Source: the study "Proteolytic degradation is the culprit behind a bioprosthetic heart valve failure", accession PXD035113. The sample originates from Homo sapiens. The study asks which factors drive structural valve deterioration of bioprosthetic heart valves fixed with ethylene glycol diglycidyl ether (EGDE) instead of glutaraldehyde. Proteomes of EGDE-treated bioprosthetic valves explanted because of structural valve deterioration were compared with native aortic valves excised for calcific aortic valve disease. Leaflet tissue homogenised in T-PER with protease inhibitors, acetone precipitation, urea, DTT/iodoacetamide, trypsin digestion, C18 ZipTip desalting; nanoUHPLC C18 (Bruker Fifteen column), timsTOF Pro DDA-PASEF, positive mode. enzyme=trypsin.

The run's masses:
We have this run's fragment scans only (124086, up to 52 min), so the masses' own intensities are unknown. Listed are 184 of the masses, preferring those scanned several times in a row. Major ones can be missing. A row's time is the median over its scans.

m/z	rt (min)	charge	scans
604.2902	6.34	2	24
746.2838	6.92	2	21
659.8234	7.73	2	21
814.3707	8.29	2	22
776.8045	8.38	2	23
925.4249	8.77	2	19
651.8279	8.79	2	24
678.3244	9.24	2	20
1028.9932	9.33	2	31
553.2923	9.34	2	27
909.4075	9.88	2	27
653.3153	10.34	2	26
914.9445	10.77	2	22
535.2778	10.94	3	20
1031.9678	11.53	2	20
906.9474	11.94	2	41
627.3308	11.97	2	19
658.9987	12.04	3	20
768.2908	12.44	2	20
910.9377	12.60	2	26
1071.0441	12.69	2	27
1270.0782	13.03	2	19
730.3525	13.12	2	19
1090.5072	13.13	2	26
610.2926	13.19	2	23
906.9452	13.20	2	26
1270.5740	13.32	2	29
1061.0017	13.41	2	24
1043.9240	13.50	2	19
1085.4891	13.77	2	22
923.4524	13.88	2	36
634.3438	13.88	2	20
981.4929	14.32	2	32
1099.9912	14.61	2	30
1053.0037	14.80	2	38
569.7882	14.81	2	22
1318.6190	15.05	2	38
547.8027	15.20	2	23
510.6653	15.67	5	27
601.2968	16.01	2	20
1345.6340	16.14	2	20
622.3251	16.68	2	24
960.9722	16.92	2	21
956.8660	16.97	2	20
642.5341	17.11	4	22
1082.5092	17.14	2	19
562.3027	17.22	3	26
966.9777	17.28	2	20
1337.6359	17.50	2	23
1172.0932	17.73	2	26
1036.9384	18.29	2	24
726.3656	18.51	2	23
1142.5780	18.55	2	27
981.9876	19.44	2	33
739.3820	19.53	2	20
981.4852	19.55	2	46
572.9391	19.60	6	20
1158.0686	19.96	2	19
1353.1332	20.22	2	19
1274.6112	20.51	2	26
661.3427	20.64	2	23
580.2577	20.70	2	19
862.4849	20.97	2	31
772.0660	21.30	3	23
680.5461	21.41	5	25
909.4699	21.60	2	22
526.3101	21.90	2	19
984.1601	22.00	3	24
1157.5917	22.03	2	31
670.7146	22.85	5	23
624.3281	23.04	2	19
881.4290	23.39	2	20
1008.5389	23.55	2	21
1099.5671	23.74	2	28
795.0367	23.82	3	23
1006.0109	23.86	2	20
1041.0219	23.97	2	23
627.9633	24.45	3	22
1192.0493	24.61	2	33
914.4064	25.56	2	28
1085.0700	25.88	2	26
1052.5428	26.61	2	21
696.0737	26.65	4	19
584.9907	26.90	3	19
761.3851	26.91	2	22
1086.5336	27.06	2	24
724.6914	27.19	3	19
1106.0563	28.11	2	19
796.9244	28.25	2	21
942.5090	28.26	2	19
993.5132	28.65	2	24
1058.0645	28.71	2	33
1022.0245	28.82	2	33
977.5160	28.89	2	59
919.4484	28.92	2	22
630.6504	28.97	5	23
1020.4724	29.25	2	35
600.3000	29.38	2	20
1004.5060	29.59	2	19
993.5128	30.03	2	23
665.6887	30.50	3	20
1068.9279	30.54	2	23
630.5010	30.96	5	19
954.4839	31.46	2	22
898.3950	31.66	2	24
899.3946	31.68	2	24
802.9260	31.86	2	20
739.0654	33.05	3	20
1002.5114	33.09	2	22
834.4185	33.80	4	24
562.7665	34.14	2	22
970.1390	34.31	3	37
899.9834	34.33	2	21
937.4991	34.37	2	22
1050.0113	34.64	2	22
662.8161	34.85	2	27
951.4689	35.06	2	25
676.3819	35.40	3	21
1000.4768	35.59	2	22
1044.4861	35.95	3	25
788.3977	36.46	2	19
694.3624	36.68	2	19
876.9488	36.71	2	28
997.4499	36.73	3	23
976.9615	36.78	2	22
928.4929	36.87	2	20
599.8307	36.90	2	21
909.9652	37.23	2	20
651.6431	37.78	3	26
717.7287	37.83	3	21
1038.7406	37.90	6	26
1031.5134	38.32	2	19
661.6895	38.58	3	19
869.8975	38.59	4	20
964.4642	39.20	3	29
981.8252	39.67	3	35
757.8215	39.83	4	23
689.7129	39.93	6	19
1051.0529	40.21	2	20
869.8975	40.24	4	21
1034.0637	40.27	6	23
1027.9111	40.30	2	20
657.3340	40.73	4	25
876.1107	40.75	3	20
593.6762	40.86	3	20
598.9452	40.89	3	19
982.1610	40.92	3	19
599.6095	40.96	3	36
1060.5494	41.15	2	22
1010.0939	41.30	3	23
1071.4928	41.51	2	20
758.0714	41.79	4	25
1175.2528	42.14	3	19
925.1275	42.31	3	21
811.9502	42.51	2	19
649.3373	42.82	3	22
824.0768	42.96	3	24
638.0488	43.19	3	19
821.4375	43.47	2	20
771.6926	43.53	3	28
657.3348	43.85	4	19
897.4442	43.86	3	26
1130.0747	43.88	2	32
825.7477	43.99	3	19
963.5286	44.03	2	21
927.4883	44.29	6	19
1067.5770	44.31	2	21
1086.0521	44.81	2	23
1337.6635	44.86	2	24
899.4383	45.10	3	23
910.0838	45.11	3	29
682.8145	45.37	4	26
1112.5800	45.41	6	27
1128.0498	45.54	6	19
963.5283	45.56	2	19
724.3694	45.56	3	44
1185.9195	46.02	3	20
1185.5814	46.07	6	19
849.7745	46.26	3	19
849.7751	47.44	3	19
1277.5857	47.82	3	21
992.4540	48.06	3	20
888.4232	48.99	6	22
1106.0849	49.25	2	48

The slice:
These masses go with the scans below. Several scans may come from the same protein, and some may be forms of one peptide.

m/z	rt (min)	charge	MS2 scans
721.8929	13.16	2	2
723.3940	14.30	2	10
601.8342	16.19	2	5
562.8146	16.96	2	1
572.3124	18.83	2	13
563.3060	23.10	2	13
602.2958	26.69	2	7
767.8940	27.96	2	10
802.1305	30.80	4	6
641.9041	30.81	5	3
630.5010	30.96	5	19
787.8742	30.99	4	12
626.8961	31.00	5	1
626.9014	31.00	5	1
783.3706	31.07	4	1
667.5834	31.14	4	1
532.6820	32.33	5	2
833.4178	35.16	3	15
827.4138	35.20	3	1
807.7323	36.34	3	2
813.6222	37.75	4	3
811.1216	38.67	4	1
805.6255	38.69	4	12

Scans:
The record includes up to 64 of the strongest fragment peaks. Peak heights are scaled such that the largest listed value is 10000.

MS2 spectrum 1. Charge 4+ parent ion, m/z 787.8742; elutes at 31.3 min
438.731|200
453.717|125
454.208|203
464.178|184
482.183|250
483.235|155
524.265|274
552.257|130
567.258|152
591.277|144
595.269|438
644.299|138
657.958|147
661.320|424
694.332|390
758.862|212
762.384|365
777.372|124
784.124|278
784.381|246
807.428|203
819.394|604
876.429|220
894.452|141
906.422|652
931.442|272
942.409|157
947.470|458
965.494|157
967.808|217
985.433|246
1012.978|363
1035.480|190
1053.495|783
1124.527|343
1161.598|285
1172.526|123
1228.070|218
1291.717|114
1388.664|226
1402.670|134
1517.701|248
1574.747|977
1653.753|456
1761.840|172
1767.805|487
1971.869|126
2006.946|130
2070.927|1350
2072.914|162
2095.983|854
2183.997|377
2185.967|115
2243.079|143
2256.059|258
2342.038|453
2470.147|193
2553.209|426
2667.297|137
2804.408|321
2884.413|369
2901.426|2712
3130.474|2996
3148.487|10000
Peak labels: 438.731 (b8-H2O++); 453.717 (y7++); 464.178 (b4-H2O); 482.183 (b4); 524.265 (y3); 595.269 (b5); 644.299 (y10++); 661.320 (y4); 694.332 (b6); 758.862 (y13++); 777.372 (b22+++); 807.428 (b7); 819.394 (y6); 876.429 (b8-H2O); 894.452 (b8); 906.422 (y7); 931.442 (b18++); 947.470 (b9-H2O); 965.494 (b9); 967.808 (y26+++); 985.433 (y17++); 1012.978 (b19++); 1035.480 (y8-H2O); 1053.495 (y8); 1124.527 (y9); 1161.598 (b11-H2O); 1228.070 (y22++); 1388.664 (y11); 1402.670 (y25++); 1574.747 (precursor++); 1653.753 (y14); 1767.805 (y15); 2006.946 (b19-H2O); 2070.927 (y18); 2095.983 (b20); 2183.997 (y19); 2243.079 (b21); 2342.038 (y21); 2470.147 (b24-H2O); 2667.297 (y24); 2804.408 (y25); 2884.413 (y26-NH3); 2901.426 (y26); 3148.487 (precursor)
Proposed sequence: C[Carbamidomethyl]SPHLVLSALTSDNHGATYAFSGTHYWR
Match confidence: firm

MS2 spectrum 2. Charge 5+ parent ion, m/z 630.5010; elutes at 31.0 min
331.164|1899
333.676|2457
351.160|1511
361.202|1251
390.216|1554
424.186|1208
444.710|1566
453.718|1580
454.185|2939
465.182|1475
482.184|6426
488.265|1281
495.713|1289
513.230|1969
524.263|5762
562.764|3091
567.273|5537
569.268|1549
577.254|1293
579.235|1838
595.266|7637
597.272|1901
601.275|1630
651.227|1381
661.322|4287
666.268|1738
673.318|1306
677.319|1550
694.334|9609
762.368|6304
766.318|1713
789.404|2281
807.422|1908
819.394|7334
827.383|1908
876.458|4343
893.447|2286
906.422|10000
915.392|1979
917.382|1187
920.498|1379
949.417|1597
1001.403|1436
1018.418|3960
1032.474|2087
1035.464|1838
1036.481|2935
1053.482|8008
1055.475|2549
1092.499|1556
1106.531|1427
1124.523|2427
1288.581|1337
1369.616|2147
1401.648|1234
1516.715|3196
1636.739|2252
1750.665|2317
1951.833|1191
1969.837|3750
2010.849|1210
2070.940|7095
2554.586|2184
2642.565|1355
The same neutral mass as scan 1, in a different charge state and at about the same time. The peaks in common include that scan's y3, y4, y6, y7, y7++, y8, y9 and y18.
Peak labels: 331.164 (y4++); 361.202 (y2); 444.710 (y7-H2O++); 453.718 (y7++); 454.185 (a4); 482.184 (b4); 524.263 (y3); 562.764 (y9++); 567.273 (a5); 577.254 (b5-H2O); 595.266 (b5); 661.322 (y4); 694.334 (b6); 762.368 (y5); 789.404 (b7-H2O); 807.422 (b7); 819.394 (y6); 827.383 (y14++); 906.422 (y7); 1035.464 (y8-H2O); 1036.481 (y8-NH3); 1053.482 (y8); 1092.499 (y19++); 1106.531 (y9-H2O); 1124.523 (y9); 1516.715 (y13); 1636.739 (y14-NH3); 1951.833 (y17-H2O); 1969.837 (y17); 2070.940 (y18)
Proposed sequence: C[Carbamidomethyl]SPHLVLSALTSDNHGATYAFSGTHYWR
Match confidence: firm

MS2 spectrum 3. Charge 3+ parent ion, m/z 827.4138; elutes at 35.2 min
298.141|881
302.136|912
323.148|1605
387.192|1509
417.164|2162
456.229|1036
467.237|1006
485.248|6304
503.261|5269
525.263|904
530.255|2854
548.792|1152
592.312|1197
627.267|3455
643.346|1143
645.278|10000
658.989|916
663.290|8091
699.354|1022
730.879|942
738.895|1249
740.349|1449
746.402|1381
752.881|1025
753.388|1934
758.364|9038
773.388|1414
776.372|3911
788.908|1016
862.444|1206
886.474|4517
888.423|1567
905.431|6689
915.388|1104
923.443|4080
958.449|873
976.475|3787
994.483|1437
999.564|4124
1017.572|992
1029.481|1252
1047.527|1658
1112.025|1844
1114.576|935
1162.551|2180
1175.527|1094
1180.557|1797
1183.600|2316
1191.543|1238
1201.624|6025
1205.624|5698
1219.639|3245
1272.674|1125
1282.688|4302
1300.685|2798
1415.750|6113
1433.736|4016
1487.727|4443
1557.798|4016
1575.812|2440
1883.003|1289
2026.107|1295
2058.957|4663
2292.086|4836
Peak labels: nothing assigned
Proposed sequence: no reliable match

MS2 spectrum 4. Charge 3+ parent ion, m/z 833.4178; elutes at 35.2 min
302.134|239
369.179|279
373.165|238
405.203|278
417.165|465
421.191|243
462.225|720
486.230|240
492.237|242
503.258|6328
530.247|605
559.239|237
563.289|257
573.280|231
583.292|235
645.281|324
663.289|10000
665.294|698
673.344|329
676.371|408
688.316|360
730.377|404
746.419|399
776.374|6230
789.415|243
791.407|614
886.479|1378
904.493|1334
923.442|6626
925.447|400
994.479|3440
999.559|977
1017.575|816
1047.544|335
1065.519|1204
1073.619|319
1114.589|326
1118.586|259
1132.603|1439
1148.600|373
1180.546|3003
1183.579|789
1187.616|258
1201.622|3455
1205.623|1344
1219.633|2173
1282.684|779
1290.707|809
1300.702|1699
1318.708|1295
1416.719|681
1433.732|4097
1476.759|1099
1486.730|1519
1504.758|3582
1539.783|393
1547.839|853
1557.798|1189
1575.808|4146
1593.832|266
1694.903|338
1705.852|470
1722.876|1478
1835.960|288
Peak labels: 302.134 (int. DSV); 369.179 (b4-H2O); 417.165 (int. DSVD); 421.191 (int. FIC[Carbamidomethyl]); 462.225 (y8++); 486.230 (y5-NH3); 503.258 (y5); 645.281 (y6-H2O); 663.289 (y6); 776.374 (y7); 791.407 (b8); 886.479 (b9-H2O); 904.493 (b9); 923.442 (y8); 994.479 (y9); 999.559 (b10-H2O); 1017.575 (b10); 1065.519 (y10); 1114.589 (b11-H2O); 1132.603 (b11); 1180.546 (y11); 1201.622 (b12-H2O); 1219.633 (b12); 1290.707 (a13); 1300.702 (b13-H2O); 1318.708 (b13); 1433.732 (b14); 1504.758 (b15); 1557.798 (b16-H2O); 1575.808 (b16); 1722.876 (b17); 1835.960 (b18)
Proposed sequence: EVGTPHGIILDSVDAAFIC[Carbamidomethyl]PGSSR
Match confidence: firm

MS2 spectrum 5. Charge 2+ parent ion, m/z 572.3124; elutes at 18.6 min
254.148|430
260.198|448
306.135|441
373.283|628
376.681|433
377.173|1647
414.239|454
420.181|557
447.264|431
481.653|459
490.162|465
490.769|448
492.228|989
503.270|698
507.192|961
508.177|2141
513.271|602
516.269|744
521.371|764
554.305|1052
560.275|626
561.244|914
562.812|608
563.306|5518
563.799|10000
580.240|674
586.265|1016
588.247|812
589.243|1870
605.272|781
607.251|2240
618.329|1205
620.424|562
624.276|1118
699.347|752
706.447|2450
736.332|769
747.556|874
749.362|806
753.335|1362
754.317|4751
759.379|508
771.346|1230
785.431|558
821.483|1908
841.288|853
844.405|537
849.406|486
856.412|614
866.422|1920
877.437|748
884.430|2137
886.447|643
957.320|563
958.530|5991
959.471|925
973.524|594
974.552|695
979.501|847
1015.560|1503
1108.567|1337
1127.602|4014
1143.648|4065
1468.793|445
Peak labels: 260.198 (y2); 373.283 (y3); 377.173 (b7-H2O++); 447.264 (int. SVFL); 507.192 (b5-H2O); 508.177 (b5-NH3); 563.306 (precursor-H2O++); 563.799 (precursor-NH3++); 607.251 (b6-NH3); 624.276 (b6); 706.447 (y6); 753.335 (b7-H2O); 754.317 (b7-NH3); 771.346 (b7); 821.483 (y7); 866.422 (b8-H2O); 884.430 (b8); 979.501 (b9-H2O); 1015.560 (y9)
Proposed sequence: QGHN[Deamidated]SVFLIK
Match confidence: firm

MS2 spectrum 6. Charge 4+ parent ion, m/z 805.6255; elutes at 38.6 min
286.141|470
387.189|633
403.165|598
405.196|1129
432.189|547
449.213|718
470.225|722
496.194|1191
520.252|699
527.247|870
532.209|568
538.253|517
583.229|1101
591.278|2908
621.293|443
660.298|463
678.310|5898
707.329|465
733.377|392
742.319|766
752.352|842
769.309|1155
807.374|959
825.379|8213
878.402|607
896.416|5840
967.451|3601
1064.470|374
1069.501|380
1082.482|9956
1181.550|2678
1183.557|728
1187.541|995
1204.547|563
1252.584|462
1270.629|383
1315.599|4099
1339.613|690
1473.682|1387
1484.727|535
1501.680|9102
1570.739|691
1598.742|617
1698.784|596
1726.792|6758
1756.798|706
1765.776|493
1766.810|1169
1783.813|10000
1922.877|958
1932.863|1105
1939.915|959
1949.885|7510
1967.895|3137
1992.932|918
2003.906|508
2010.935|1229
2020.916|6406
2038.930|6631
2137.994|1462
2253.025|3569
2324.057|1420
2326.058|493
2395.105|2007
Peak labels: 286.141 (int. AVD); 387.189 (y3-H2O); 403.165 (int. SWE); 405.196 (y3); 470.225 (int. PSAVD); 496.194 (b4); 583.229 (b5); 591.278 (y4); 660.298 (y5-H2O); 678.310 (y5); 733.377 (int. PIAHQW); 769.309 (b6); 807.374 (y6-H2O); 825.379 (y6); 878.402 (y7-H2O); 896.416 (y7); 967.451 (y8); 1064.470 (y9-H2O); 1069.501 (b19++); 1082.482 (y9); 1181.550 (y10); 1187.541 (b10); 1252.584 (y11); 1315.599 (b11); 1339.613 (y12); 1473.682 (a12); 1501.680 (b12); 1570.739 (a13); 1598.742 (b13); 1698.784 (a14); 1726.792 (b14); 1783.813 (b15); 1949.885 (b17-H2O); 1967.895 (b17); 2010.935 (a18); 2020.916 (b18-H2O); 2038.930 (b18); 2137.994 (b19); 2253.025 (b20); 2324.057 (b21); 2395.105 (b22)
Proposed sequence: DGWHSWPIAHQWPQGPSAVDAAFSWEEK
Match confidence: firm

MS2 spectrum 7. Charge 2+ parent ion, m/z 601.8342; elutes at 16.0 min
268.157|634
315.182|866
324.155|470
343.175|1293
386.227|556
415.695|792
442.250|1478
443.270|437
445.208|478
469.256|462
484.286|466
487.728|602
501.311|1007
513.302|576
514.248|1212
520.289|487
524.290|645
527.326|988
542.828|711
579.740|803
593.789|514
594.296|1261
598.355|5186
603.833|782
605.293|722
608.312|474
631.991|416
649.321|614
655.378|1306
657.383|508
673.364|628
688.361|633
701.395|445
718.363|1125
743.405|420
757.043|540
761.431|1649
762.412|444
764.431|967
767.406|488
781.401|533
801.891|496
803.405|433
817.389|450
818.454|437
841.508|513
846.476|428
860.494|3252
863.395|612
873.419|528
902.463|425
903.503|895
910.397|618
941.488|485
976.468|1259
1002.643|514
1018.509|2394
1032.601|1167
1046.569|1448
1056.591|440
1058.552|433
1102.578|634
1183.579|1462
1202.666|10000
Peak labels: 315.182 (a2); 324.155 (int. PPE); 343.175 (b2); 442.250 (b3); 484.286 (y4-NH3); 501.311 (y4); 598.355 (y5); 743.405 (y6-H2O); 761.431 (y6); 781.401 (b6-H2O); 860.494 (y7); 1046.569 (y8); 1202.666 (precursor)
Proposed sequence: [Carbamidomethyl]-VWVYPPEKK
Match confidence: good

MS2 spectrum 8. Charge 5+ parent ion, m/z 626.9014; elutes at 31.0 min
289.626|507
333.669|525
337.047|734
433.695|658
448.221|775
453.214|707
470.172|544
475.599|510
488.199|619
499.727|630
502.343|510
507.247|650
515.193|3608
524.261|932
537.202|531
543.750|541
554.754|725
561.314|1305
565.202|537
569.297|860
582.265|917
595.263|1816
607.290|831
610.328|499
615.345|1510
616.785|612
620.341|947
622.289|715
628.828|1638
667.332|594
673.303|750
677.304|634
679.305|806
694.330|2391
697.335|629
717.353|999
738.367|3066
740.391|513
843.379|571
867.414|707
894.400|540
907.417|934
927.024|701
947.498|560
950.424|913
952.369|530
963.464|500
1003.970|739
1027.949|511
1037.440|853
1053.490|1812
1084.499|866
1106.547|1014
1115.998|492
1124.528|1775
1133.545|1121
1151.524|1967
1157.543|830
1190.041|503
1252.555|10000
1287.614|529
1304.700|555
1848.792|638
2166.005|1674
Peak labels: 524.261 (y3); 595.263 (b5); 694.330 (b6); 1003.970 (b19++); 1053.490 (y8); 1124.528 (y9); 1287.614 (y10); 2166.005 (y19)
Proposed sequence: C[Carbamidomethyl]SPHLVLSALT[Dehydrated]SDNHGATYAFSGTHYWR
Match confidence: speculative
Runners-up: C[Carbamidomethyl]SPHLVLSALTSDNHGAT[Dehydrated]YAFSGTHYWR (speculative); C[Carbamidomethyl]SPHLVLSALTSD[Dehydrated]NHGATYAFSGTHYWR (speculative); C[Carbamidomethyl]SPHLVLS[Dehydrated]ALTSDNHGATYAFSGTHYWR (speculative)
These differ only in where the modification sits.

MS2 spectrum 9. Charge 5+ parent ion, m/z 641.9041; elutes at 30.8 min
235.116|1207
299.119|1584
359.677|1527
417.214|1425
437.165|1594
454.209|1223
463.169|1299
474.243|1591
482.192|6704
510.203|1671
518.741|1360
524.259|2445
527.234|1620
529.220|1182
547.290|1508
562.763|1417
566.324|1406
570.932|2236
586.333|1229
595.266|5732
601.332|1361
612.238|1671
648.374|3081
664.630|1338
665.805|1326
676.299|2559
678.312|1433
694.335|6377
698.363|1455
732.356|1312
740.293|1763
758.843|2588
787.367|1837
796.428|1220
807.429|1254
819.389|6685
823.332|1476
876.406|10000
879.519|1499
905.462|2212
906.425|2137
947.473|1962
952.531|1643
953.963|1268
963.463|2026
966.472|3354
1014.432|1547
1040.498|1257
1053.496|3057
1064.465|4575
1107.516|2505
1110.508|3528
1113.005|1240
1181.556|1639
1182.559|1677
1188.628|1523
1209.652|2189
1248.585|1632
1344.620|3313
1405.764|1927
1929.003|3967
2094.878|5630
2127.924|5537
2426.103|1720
Against scan 2, this peptide measures about 57.02 Da heavier. The peaks in common include scan 2's b5, b6, b7 and y3. Shifted by that mass, divided by the ion's charge: that scan's y4++ to 359.677, y5 to 819.389, y6 to 876.406, y8 to 1110.508, y9 to 1181.556.
Peak labels: 359.677 (y4++); 474.243 (b9-H2O++); 524.259 (y3); 570.932 (y14+++); 595.266 (b5); 676.299 (y17+++); 694.335 (b6); 758.843 (y12++); 787.367 (y13++); 807.429 (b7); 819.389 (y5); 876.406 (y6); 947.473 (b9-H2O); 1064.465 (y18++); 1110.508 (y8); 1113.005 (b21-H2O++); 1181.556 (y9); 1182.559 (y9 M+1); 1344.620 (y10); 2127.924 (y18)
Proposed sequence: C[Carbamidomethyl]SPHLVLSALTSDNHGATYAFSGTH[Carbamidomethyl]YWR
Match confidence: fair

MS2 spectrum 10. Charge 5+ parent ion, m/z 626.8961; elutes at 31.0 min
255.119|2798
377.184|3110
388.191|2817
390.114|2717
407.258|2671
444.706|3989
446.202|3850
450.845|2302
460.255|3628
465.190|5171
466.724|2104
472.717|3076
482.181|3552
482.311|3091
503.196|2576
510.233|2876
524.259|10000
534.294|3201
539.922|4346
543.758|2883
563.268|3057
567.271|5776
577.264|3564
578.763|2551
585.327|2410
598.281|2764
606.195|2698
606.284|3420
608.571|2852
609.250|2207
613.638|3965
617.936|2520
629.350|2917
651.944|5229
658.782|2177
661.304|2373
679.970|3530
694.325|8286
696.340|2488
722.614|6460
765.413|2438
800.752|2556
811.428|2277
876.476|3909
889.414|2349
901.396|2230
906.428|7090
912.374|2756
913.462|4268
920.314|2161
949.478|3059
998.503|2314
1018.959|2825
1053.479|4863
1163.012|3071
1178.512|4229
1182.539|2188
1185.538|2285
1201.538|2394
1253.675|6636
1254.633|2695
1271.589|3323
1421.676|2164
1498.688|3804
Peak labels: 444.706 (y7-H2O++); 482.181 (b4); 524.259 (y3); 577.264 (b5-H2O); 694.325 (b6); 906.428 (y7); 1053.479 (y8); 1498.688 (y13)
Proposed sequence: C[Carbamidomethyl]SPHLVLSALTSDNHGAT[Dehydrated]YAFSGTHYWR
Match confidence: speculative

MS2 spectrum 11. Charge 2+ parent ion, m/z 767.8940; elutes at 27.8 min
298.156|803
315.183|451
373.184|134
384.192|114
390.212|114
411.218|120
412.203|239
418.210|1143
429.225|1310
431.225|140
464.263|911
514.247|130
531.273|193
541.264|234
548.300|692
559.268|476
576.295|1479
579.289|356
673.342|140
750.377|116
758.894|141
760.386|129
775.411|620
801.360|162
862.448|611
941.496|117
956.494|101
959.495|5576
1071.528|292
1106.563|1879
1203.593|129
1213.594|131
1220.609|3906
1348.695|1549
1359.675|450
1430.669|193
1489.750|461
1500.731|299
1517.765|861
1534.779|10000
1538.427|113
Peak labels: 298.156 (b2-NH3); 315.183 (b2); 390.212 (int. KNF); 411.218 (b3-H2O); 412.203 (b3-NH3); 429.225 (b3); 464.263 (y4); 548.300 (a4); 559.268 (b4-NH3); 576.295 (b4); 579.289 (y5); 673.342 (b5); 758.894 (precursor-H2O++); 760.386 (b6); 775.411 (y7); 862.448 (y8); 941.496 (y9-H2O); 956.494 (b8); 959.495 (y9); 1071.528 (b9); 1106.563 (y10); 1203.593 (y11-NH3); 1213.594 (b11); 1220.609 (y11); 1348.695 (y12); 1534.779 (precursor)
Proposed sequence: WKNFPSPVDAAFR
Match confidence: firm

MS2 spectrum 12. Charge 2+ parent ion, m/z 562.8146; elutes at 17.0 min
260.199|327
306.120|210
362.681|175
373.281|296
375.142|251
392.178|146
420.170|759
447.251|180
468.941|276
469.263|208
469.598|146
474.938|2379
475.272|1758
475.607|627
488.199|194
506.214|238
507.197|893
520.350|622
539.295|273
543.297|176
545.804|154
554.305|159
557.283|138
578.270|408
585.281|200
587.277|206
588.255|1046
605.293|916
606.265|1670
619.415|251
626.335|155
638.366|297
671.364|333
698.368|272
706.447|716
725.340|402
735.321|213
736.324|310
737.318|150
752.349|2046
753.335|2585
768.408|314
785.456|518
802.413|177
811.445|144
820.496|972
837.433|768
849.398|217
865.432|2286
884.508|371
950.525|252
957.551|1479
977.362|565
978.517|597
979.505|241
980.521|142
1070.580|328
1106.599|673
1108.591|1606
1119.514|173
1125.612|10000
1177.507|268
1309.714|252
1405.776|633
Peak labels: nothing assigned
Proposed sequence: no reliable match

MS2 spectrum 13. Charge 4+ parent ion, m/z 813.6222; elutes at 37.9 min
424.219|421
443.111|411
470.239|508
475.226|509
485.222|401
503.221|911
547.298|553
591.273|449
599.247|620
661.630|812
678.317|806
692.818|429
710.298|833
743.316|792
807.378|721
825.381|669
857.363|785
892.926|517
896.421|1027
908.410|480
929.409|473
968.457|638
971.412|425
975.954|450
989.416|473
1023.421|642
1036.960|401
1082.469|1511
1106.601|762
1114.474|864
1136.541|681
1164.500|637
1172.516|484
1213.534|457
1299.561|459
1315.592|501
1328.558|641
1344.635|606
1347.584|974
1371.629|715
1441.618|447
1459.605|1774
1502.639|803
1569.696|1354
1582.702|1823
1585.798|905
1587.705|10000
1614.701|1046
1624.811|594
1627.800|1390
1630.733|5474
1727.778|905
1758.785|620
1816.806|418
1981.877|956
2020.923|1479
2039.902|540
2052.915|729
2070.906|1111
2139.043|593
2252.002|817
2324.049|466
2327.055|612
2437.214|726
Peak labels: 475.226 (y8-H2O++); 547.298 (int. PIAHQ); 591.273 (y4); 678.317 (y5); 807.378 (y6-H2O); 825.381 (y6); 896.421 (y7); 908.410 (b15++); 1082.469 (b9); 1164.500 (y10-NH3); 1347.584 (b11); 1630.733 (b13); 1758.785 (b14); 1981.877 (b17-H2O); 2052.915 (b18-H2O); 2070.906 (b18)
Proposed sequence: DGW[Dioxidation]HSWPIAHQWPQGPSAVDAAFSWEEK
Match confidence: speculative
Runners-up: DGWHSW[Dioxidation]PIAHQWPQGPSAVDAAFSWEEK (speculative); DGWHSWPIAHQW[Dioxidation]PQGPSAVDAAFSWEEK (speculative)
These differ only in where the modification sits.

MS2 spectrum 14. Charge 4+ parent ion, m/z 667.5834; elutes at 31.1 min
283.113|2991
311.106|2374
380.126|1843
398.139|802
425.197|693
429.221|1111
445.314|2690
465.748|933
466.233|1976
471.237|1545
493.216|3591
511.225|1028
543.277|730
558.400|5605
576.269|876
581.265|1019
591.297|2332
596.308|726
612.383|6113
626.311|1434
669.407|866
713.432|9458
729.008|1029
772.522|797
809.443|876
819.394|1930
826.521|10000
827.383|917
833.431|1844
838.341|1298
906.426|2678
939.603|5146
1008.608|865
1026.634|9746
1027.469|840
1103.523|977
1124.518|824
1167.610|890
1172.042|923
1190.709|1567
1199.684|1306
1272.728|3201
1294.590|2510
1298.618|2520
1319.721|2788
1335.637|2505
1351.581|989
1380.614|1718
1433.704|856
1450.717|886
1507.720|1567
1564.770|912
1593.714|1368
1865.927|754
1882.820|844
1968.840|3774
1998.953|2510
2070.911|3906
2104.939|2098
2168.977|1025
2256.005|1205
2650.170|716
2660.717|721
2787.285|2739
Relative to scan 1, this peptide measures about 481.16 Da lighter. Recurring here: scan 1's y6, y7, y9 and y18.
Peak labels: 596.308 (b12-NH3++); 819.394 (y6); 827.383 (y14++); 906.426 (y7); 1124.518 (y9); 1882.820 (y16); 2070.911 (y18)
Proposed sequence: LVLSALTSDNHGATYAFSGTHYWR
Match confidence: fair

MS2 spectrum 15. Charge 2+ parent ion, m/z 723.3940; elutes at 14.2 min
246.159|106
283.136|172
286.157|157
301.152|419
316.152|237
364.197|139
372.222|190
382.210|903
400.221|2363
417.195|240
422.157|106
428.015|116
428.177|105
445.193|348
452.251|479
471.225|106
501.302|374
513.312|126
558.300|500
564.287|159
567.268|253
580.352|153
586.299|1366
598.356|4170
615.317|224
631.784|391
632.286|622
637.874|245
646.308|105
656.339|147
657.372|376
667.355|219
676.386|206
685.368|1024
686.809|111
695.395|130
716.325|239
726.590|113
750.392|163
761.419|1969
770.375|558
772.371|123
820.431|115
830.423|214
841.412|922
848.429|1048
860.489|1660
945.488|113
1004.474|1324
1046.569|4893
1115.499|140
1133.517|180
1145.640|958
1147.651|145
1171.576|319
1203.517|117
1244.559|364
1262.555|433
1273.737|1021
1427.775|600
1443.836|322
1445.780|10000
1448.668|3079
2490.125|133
Against scan 7, the neutral mass is about 243.12 Da heavier. Recurring here: that scan's y4, y5, y6, y7 and y8. Shifted by that mass: that scan's b2 to 586.299 (b5 here), b3 to 685.368 (b6 here).
Peak labels: 283.136 (b3-H2O); 286.157 (int. VW); 301.152 (b3); 372.222 (a4); 382.210 (b4-H2O); 400.221 (b4); 452.251 (int. PPEK); 501.302 (y4); 580.352 (y5-H2O); 586.299 (b5); 598.356 (y5); 657.372 (a6); 667.355 (b6-H2O); 685.368 (b6); 761.419 (y6); 820.431 (a7); 830.423 (b7-H2O); 848.429 (b7); 860.489 (y7); 945.488 (b8); 1046.569 (y8); 1145.640 (y9); 1171.576 (b10); 1273.737 (y10); 1445.780 (precursor)
Proposed sequence: GDKVWVYPPEKK
Match confidence: firm

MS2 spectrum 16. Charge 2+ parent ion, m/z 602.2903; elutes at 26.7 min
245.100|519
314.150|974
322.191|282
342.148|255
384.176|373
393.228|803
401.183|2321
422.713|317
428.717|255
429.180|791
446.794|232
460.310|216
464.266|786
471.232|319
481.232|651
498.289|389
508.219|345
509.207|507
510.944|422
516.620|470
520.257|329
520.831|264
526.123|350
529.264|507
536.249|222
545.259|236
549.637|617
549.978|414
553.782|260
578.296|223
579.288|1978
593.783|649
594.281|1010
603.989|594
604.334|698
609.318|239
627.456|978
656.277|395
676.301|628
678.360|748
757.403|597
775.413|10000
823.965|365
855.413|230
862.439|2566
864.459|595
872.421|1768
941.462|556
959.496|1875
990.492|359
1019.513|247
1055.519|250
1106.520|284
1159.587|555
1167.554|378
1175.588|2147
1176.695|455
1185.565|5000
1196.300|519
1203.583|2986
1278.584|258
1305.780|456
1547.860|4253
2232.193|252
Compared with scan 11, the neutral mass is about 331.21 Da lighter. Recurring here: scan 11's y4, y5, y7, y8 and y9. Shifted by that mass: scan 11's b6 to 429.180 (b4 here).
Peak labels: 314.150 (a3); 322.191 (y2); 342.148 (b3); 393.228 (y3); 401.183 (a4); 422.713 (y8-H2O++); 429.180 (b4); 464.266 (y4); 508.219 (b5-H2O); 509.207 (b5-NH3); 553.782 (y10++); 579.288 (y5); 593.783 (precursor-NH3++); 678.360 (y6); 757.403 (y7-H2O); 775.413 (y7); 862.439 (y8); 959.496 (y9); 1203.583 (precursor)
Proposed sequence: N[Ammonia-loss]FPSPVDAAFR
Match confidence: good

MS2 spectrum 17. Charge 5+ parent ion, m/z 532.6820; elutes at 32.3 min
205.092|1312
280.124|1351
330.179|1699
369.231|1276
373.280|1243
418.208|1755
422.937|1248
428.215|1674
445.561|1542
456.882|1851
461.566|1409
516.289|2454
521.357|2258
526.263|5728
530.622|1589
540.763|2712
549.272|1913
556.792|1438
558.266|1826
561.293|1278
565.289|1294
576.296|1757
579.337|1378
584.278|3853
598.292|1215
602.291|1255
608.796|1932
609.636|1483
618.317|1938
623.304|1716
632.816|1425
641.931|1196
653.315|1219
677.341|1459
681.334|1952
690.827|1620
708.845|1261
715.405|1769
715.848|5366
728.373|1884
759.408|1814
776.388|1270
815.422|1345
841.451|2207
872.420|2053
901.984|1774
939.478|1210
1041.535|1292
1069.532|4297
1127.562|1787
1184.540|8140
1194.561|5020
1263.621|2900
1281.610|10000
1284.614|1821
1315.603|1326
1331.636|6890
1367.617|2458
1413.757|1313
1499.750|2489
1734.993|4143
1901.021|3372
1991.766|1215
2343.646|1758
Peak labels: 373.280 (y3); 576.296 (b4); 598.292 (b11-H2O++); 759.408 (y13++); 901.984 (y16++); 939.478 (b8-NH3); 1499.750 (b13-NH3)
Proposed sequence: WKNFPSPVDAAFRQGHN[Deamidated]SVFLIK
Match confidence: speculative
Runners-up: WKNFPSPVDAAFRQ[Deamidated]GHNSVFLIK (speculative)
These differ only in where the modification sits.

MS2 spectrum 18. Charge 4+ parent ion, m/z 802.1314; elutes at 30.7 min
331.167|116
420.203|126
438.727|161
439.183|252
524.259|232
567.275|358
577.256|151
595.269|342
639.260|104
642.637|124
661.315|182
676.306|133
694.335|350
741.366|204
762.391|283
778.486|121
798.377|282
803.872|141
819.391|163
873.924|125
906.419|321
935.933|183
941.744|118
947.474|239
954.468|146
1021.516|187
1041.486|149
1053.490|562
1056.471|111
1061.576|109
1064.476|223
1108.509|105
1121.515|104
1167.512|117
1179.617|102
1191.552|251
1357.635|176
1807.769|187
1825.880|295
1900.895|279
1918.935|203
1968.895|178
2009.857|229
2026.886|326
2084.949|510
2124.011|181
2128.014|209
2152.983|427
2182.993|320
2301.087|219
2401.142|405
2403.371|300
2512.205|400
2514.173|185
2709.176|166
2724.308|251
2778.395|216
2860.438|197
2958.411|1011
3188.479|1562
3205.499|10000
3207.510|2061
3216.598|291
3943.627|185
Against scan 2, the neutral mass is about 57.03 Da heavier. The peaks in common include that scan's b5, b6, y3, y4, y4++, y6, y7 and y8. Shifted by that mass: that scan's y17 to 2026.886.
Peak labels: 331.167 (y4++); 438.727 (b8-H2O++); 524.259 (y3); 567.275 (a5); 577.256 (b5-H2O); 595.269 (b5); 661.315 (y4); 676.306 (y17+++); 694.335 (b6); 819.391 (y6); 873.924 (b16++); 906.419 (y7); 947.474 (b9-H2O); 954.468 (y25+++); 1041.486 (b19++); 1053.490 (y8); 1064.476 (y18++); 1179.617 (b11); 1191.552 (y21-NH3++); 1807.769 (y15-NH3); 1900.895 (b18-H2O); 1918.935 (b18); 2009.857 (y17-NH3); 2026.886 (y17); 2152.983 (b20); 2512.205 (y22); 2724.308 (y24); 2958.411 (y26); 3205.499 (precursor)
Proposed sequence: C[Carbamidomethyl]SPHLVLSALTSDNH[Carbamidomethyl]GATYAFSGTHYWR
Match confidence: tentative
Runners-up: C[Carbamidomethyl]SPHLVLSALTSD[Carbamidomethyl]NHGATYAFSGTHYWR (speculative)
These differ only in where the modification sits.

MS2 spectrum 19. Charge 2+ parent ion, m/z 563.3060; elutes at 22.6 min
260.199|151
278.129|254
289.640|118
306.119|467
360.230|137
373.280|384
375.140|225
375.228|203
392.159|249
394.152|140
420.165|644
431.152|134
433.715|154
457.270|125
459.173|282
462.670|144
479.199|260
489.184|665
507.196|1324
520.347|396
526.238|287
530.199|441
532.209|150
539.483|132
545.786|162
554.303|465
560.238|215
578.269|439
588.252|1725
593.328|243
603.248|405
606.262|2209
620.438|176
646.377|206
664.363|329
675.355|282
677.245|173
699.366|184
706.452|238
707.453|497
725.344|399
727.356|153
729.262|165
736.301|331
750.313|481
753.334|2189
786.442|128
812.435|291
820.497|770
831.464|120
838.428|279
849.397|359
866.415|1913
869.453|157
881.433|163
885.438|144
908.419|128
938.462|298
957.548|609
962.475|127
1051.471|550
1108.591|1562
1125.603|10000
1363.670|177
Relative to scan 5, the neutral mass is about 18.01 Da lighter. Recurring here: that scan's y2, y3 and y6. Moved by the same mass: scan 5's b6 to 606.262, b7 to 753.334, b8 to 866.415.
Peak labels: 260.199 (y2); 278.129 (a3); 306.119 (b3); 360.230 (int. VFL); 373.280 (y3); 420.165 (b4); 433.715 (b8++); 479.199 (a5); 489.184 (b5-H2O); 507.196 (b5); 520.347 (y4); 554.303 (precursor-H2O++); 578.269 (a6); 588.252 (b6-H2O); 606.262 (b6); 706.452 (y6); 736.301 (b7-NH3); 753.334 (b7); 820.497 (y7); 838.428 (a8); 849.397 (b8-NH3); 866.415 (b8); 957.548 (y8); 962.475 (b9-NH3); 1125.603 (precursor)
Proposed sequence: [Gln->pyro-Glu]-QGHNSVFLIK
Match confidence: firm

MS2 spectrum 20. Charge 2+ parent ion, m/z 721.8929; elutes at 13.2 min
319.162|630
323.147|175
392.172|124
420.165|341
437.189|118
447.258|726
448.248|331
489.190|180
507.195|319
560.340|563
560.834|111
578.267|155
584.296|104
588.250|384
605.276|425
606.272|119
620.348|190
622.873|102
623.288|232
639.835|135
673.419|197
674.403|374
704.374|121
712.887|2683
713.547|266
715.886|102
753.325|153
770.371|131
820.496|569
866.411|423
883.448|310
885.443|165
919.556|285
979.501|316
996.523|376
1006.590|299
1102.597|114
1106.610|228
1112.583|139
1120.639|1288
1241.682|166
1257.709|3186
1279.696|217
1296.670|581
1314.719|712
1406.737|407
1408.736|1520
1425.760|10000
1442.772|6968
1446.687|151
Peak labels: 319.162 (y3); 323.147 (b3); 420.165 (b4-NH3); 437.189 (b4); 447.258 (y4); 507.195 (b5-NH3); 560.340 (y5); 605.276 (b6-H2O); 606.272 (b6-NH3); 620.348 (y11-H2O++); 623.288 (b6); 639.835 (b12-H2O++); 673.419 (y6); 712.887 (precursor-H2O++); 753.325 (b7-NH3); 770.371 (b7); 820.496 (y7); 866.411 (b8-NH3); 883.448 (b8); 919.556 (y8); 979.501 (b9-NH3); 996.523 (b9); 1006.590 (y9); 1106.610 (b10-H2O); 1120.639 (y10); 1257.709 (y11); 1296.670 (b12); 1314.719 (y12); 1442.772 (precursor)
Proposed sequence: QGHNSVFLIKGDK
Match confidence: firm

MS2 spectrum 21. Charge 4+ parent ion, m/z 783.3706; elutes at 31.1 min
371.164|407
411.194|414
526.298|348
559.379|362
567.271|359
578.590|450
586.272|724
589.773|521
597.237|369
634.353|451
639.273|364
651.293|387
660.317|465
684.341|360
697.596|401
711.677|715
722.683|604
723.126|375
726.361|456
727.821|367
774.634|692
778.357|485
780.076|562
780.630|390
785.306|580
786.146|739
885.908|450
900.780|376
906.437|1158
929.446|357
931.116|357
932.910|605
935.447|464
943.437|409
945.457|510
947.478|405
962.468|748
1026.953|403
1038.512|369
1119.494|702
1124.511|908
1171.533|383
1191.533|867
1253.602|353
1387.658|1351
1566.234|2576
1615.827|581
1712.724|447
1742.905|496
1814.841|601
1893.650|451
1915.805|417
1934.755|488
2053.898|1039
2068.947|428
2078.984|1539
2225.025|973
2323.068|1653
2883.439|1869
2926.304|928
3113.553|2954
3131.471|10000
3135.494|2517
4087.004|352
Peak labels: 651.293 (y17+++); 906.437 (y7); 929.446 (y25+++); 932.910 (y16++); 947.478 (b9-H2O); 1026.953 (y18++); 1124.511 (y9); 2225.025 (b21); 2883.439 (y26)
Proposed sequence: C[Carbamidomethyl]SPHLVLSALTSDNHGAT[Dehydrated]YAFSGTHYWR
Match confidence: speculative
Runners-up: C[Carbamidomethyl]SPHLVLSALTSD[Dehydrated]NHGATYAFSGTHYWR (speculative)
These differ only in where the modification sits.

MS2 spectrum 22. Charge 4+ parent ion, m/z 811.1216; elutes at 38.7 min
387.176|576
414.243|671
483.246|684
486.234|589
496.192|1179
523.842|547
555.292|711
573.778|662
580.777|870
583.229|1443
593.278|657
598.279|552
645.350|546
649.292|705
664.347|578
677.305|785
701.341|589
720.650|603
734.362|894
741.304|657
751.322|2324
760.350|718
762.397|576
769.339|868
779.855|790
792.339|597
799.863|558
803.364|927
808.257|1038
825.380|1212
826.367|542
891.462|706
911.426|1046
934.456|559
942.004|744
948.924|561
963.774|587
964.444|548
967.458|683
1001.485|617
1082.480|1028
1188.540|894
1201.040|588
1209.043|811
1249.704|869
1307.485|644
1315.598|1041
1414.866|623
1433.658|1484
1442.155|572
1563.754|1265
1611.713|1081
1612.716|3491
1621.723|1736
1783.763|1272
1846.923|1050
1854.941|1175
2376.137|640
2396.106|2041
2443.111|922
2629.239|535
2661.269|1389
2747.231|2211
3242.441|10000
Peak labels: 496.192 (b4); 583.229 (b5); 649.292 (b11-H2O++); 799.863 (b13++); 825.380 (y6); 967.458 (y8); 1188.540 (y21++); 1209.043 (b22++); 1315.598 (b11); 1433.658 (y25-NH3++); 1442.155 (y25++); 2376.137 (y21)
Proposed sequence: DGWHSWPIAHQWPQGPSAVDAAFSWEEK and a sodium ion in place of a proton (+21.982 Da), position not fixed by the fragments
Match confidence: tentative

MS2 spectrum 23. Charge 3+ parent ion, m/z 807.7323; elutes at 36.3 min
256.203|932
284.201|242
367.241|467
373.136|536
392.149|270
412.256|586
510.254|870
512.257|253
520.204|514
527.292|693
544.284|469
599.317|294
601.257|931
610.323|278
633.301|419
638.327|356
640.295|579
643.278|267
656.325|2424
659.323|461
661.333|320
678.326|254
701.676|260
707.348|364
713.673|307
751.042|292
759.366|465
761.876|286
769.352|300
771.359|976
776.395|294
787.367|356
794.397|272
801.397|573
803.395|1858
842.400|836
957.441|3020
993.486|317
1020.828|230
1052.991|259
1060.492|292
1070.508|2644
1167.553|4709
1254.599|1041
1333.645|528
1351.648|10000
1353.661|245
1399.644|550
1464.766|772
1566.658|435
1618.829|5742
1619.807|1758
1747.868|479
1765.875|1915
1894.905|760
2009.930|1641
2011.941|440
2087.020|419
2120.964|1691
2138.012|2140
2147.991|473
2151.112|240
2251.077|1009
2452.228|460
Peak labels: 256.203 (a2); 284.201 (b2); 373.136 (int. QDE); 392.149 (int. DEF); 412.256 (b3); 510.254 (b4-NH3); 520.204 (int. QDEF); 527.292 (b4); 601.257 (y4); 638.327 (b5-H2O); 656.325 (b5); 771.359 (y6); 801.397 (y15-NH3++); 803.395 (b6); 842.400 (y7); 1060.492 (y19-H2O++); 1070.508 (y9); 1167.553 (y10); 1254.599 (y11); 1333.645 (y12-H2O); 1351.648 (y12); 1464.766 (b13); 1618.829 (y15); 1747.868 (y16-H2O); 1765.875 (y16); 1894.905 (y17); 2009.930 (y18); 2120.964 (y19-NH3); 2138.012 (y19); 2251.077 (y20)
Proposed sequence: [Carbamidomethyl]-LLQDEFPGIPSPLDAAVEC[Carbamidomethyl]HR
Match confidence: good

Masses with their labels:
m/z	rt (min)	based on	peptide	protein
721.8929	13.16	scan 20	QGHNSVFLIKGDK	HPX
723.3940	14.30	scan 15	GDKVWVYPPEKK	HPX
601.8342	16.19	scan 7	[Carbamidomethyl]-VWVYPPEKK	HPX
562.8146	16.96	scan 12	unknown	-
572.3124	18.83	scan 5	QGHN[Deamidated]SVFLIK	HPX
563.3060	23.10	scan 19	[Gln->pyro-Glu]-QGHNSVFLIK	HPX
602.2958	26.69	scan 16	N[Ammonia-loss]FPSPVDAAFR	HPX
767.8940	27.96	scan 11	WKNFPSPVDAAFR	HPX
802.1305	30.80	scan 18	C[Carbamidomethyl]SPHLVLSALTSDNH[Carbamidomethyl]GATYAFSGTHYWR (uncertain)	HPX, if the peptide is right
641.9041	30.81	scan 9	C[Carbamidomethyl]SPHLVLSALTSDNHGATYAFSGTH[Carbamidomethyl]YWR (uncertain)	HPX, if the peptide is right
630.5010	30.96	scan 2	C[Carbamidomethyl]SPHLVLSALTSDNHGATYAFSGTHYWR	HPX
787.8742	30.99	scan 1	C[Carbamidomethyl]SPHLVLSALTSDNHGATYAFSGTHYWR	HPX
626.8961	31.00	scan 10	C[Carbamidomethyl]SPHLVLSALTSDNHGAT[Dehydrated]YAFSGTHYWR (only a guess)	HPX, if the peptide is right
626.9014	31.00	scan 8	C[Carbamidomethyl]SPHLVLSALT[Dehydrated]SDNHGATYAFSGTHYWR (only a guess)	HPX, if the peptide is right
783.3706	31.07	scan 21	C[Carbamidomethyl]SPHLVLSALTSDNHGAT[Dehydrated]YAFSGTHYWR (only a guess)	HPX, if the peptide is right
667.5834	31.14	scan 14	LVLSALTSDNHGATYAFSGTHYWR (uncertain)	HPX, if the peptide is right
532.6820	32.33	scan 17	WKNFPSPVDAAFRQGHN[Deamidated]SVFLIK (only a guess)	HPX, if the peptide is right
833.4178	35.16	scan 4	EVGTPHGIILDSVDAAFIC[Carbamidomethyl]PGSSR	HPX
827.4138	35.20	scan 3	unknown	-
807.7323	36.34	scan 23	[Carbamidomethyl]-LLQDEFPGIPSPLDAAVEC[Carbamidomethyl]HR	HPX
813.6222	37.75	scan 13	DGW[Dioxidation]HSWPIAHQWPQGPSAVDAAFSWEEK (only a guess)	HPX, if the peptide is right
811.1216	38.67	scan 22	DGWHSWPIAHQWPQGPSAVDAAFSWEEK plus a sodium ion in place of a proton (+21.982 Da), site not determined (only a guess)	HPX, if the peptide is right
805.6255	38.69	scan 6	DGWHSWPIAHQWPQGPSAVDAAFSWEEK	HPX

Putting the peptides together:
- Scans 1, 2, 4, 5, 6, 7, 11, 15, 16, 19, 20 and 23: 10 peptides of Hemopexin (HPX, P02790). These scans cover residues 90-124, 131-151, 257-284, 290-317 and 348-371 of its 462 residues. Scans 8, 9, 10, 13, 14, 17, 18, 21 and 22 may belong here too.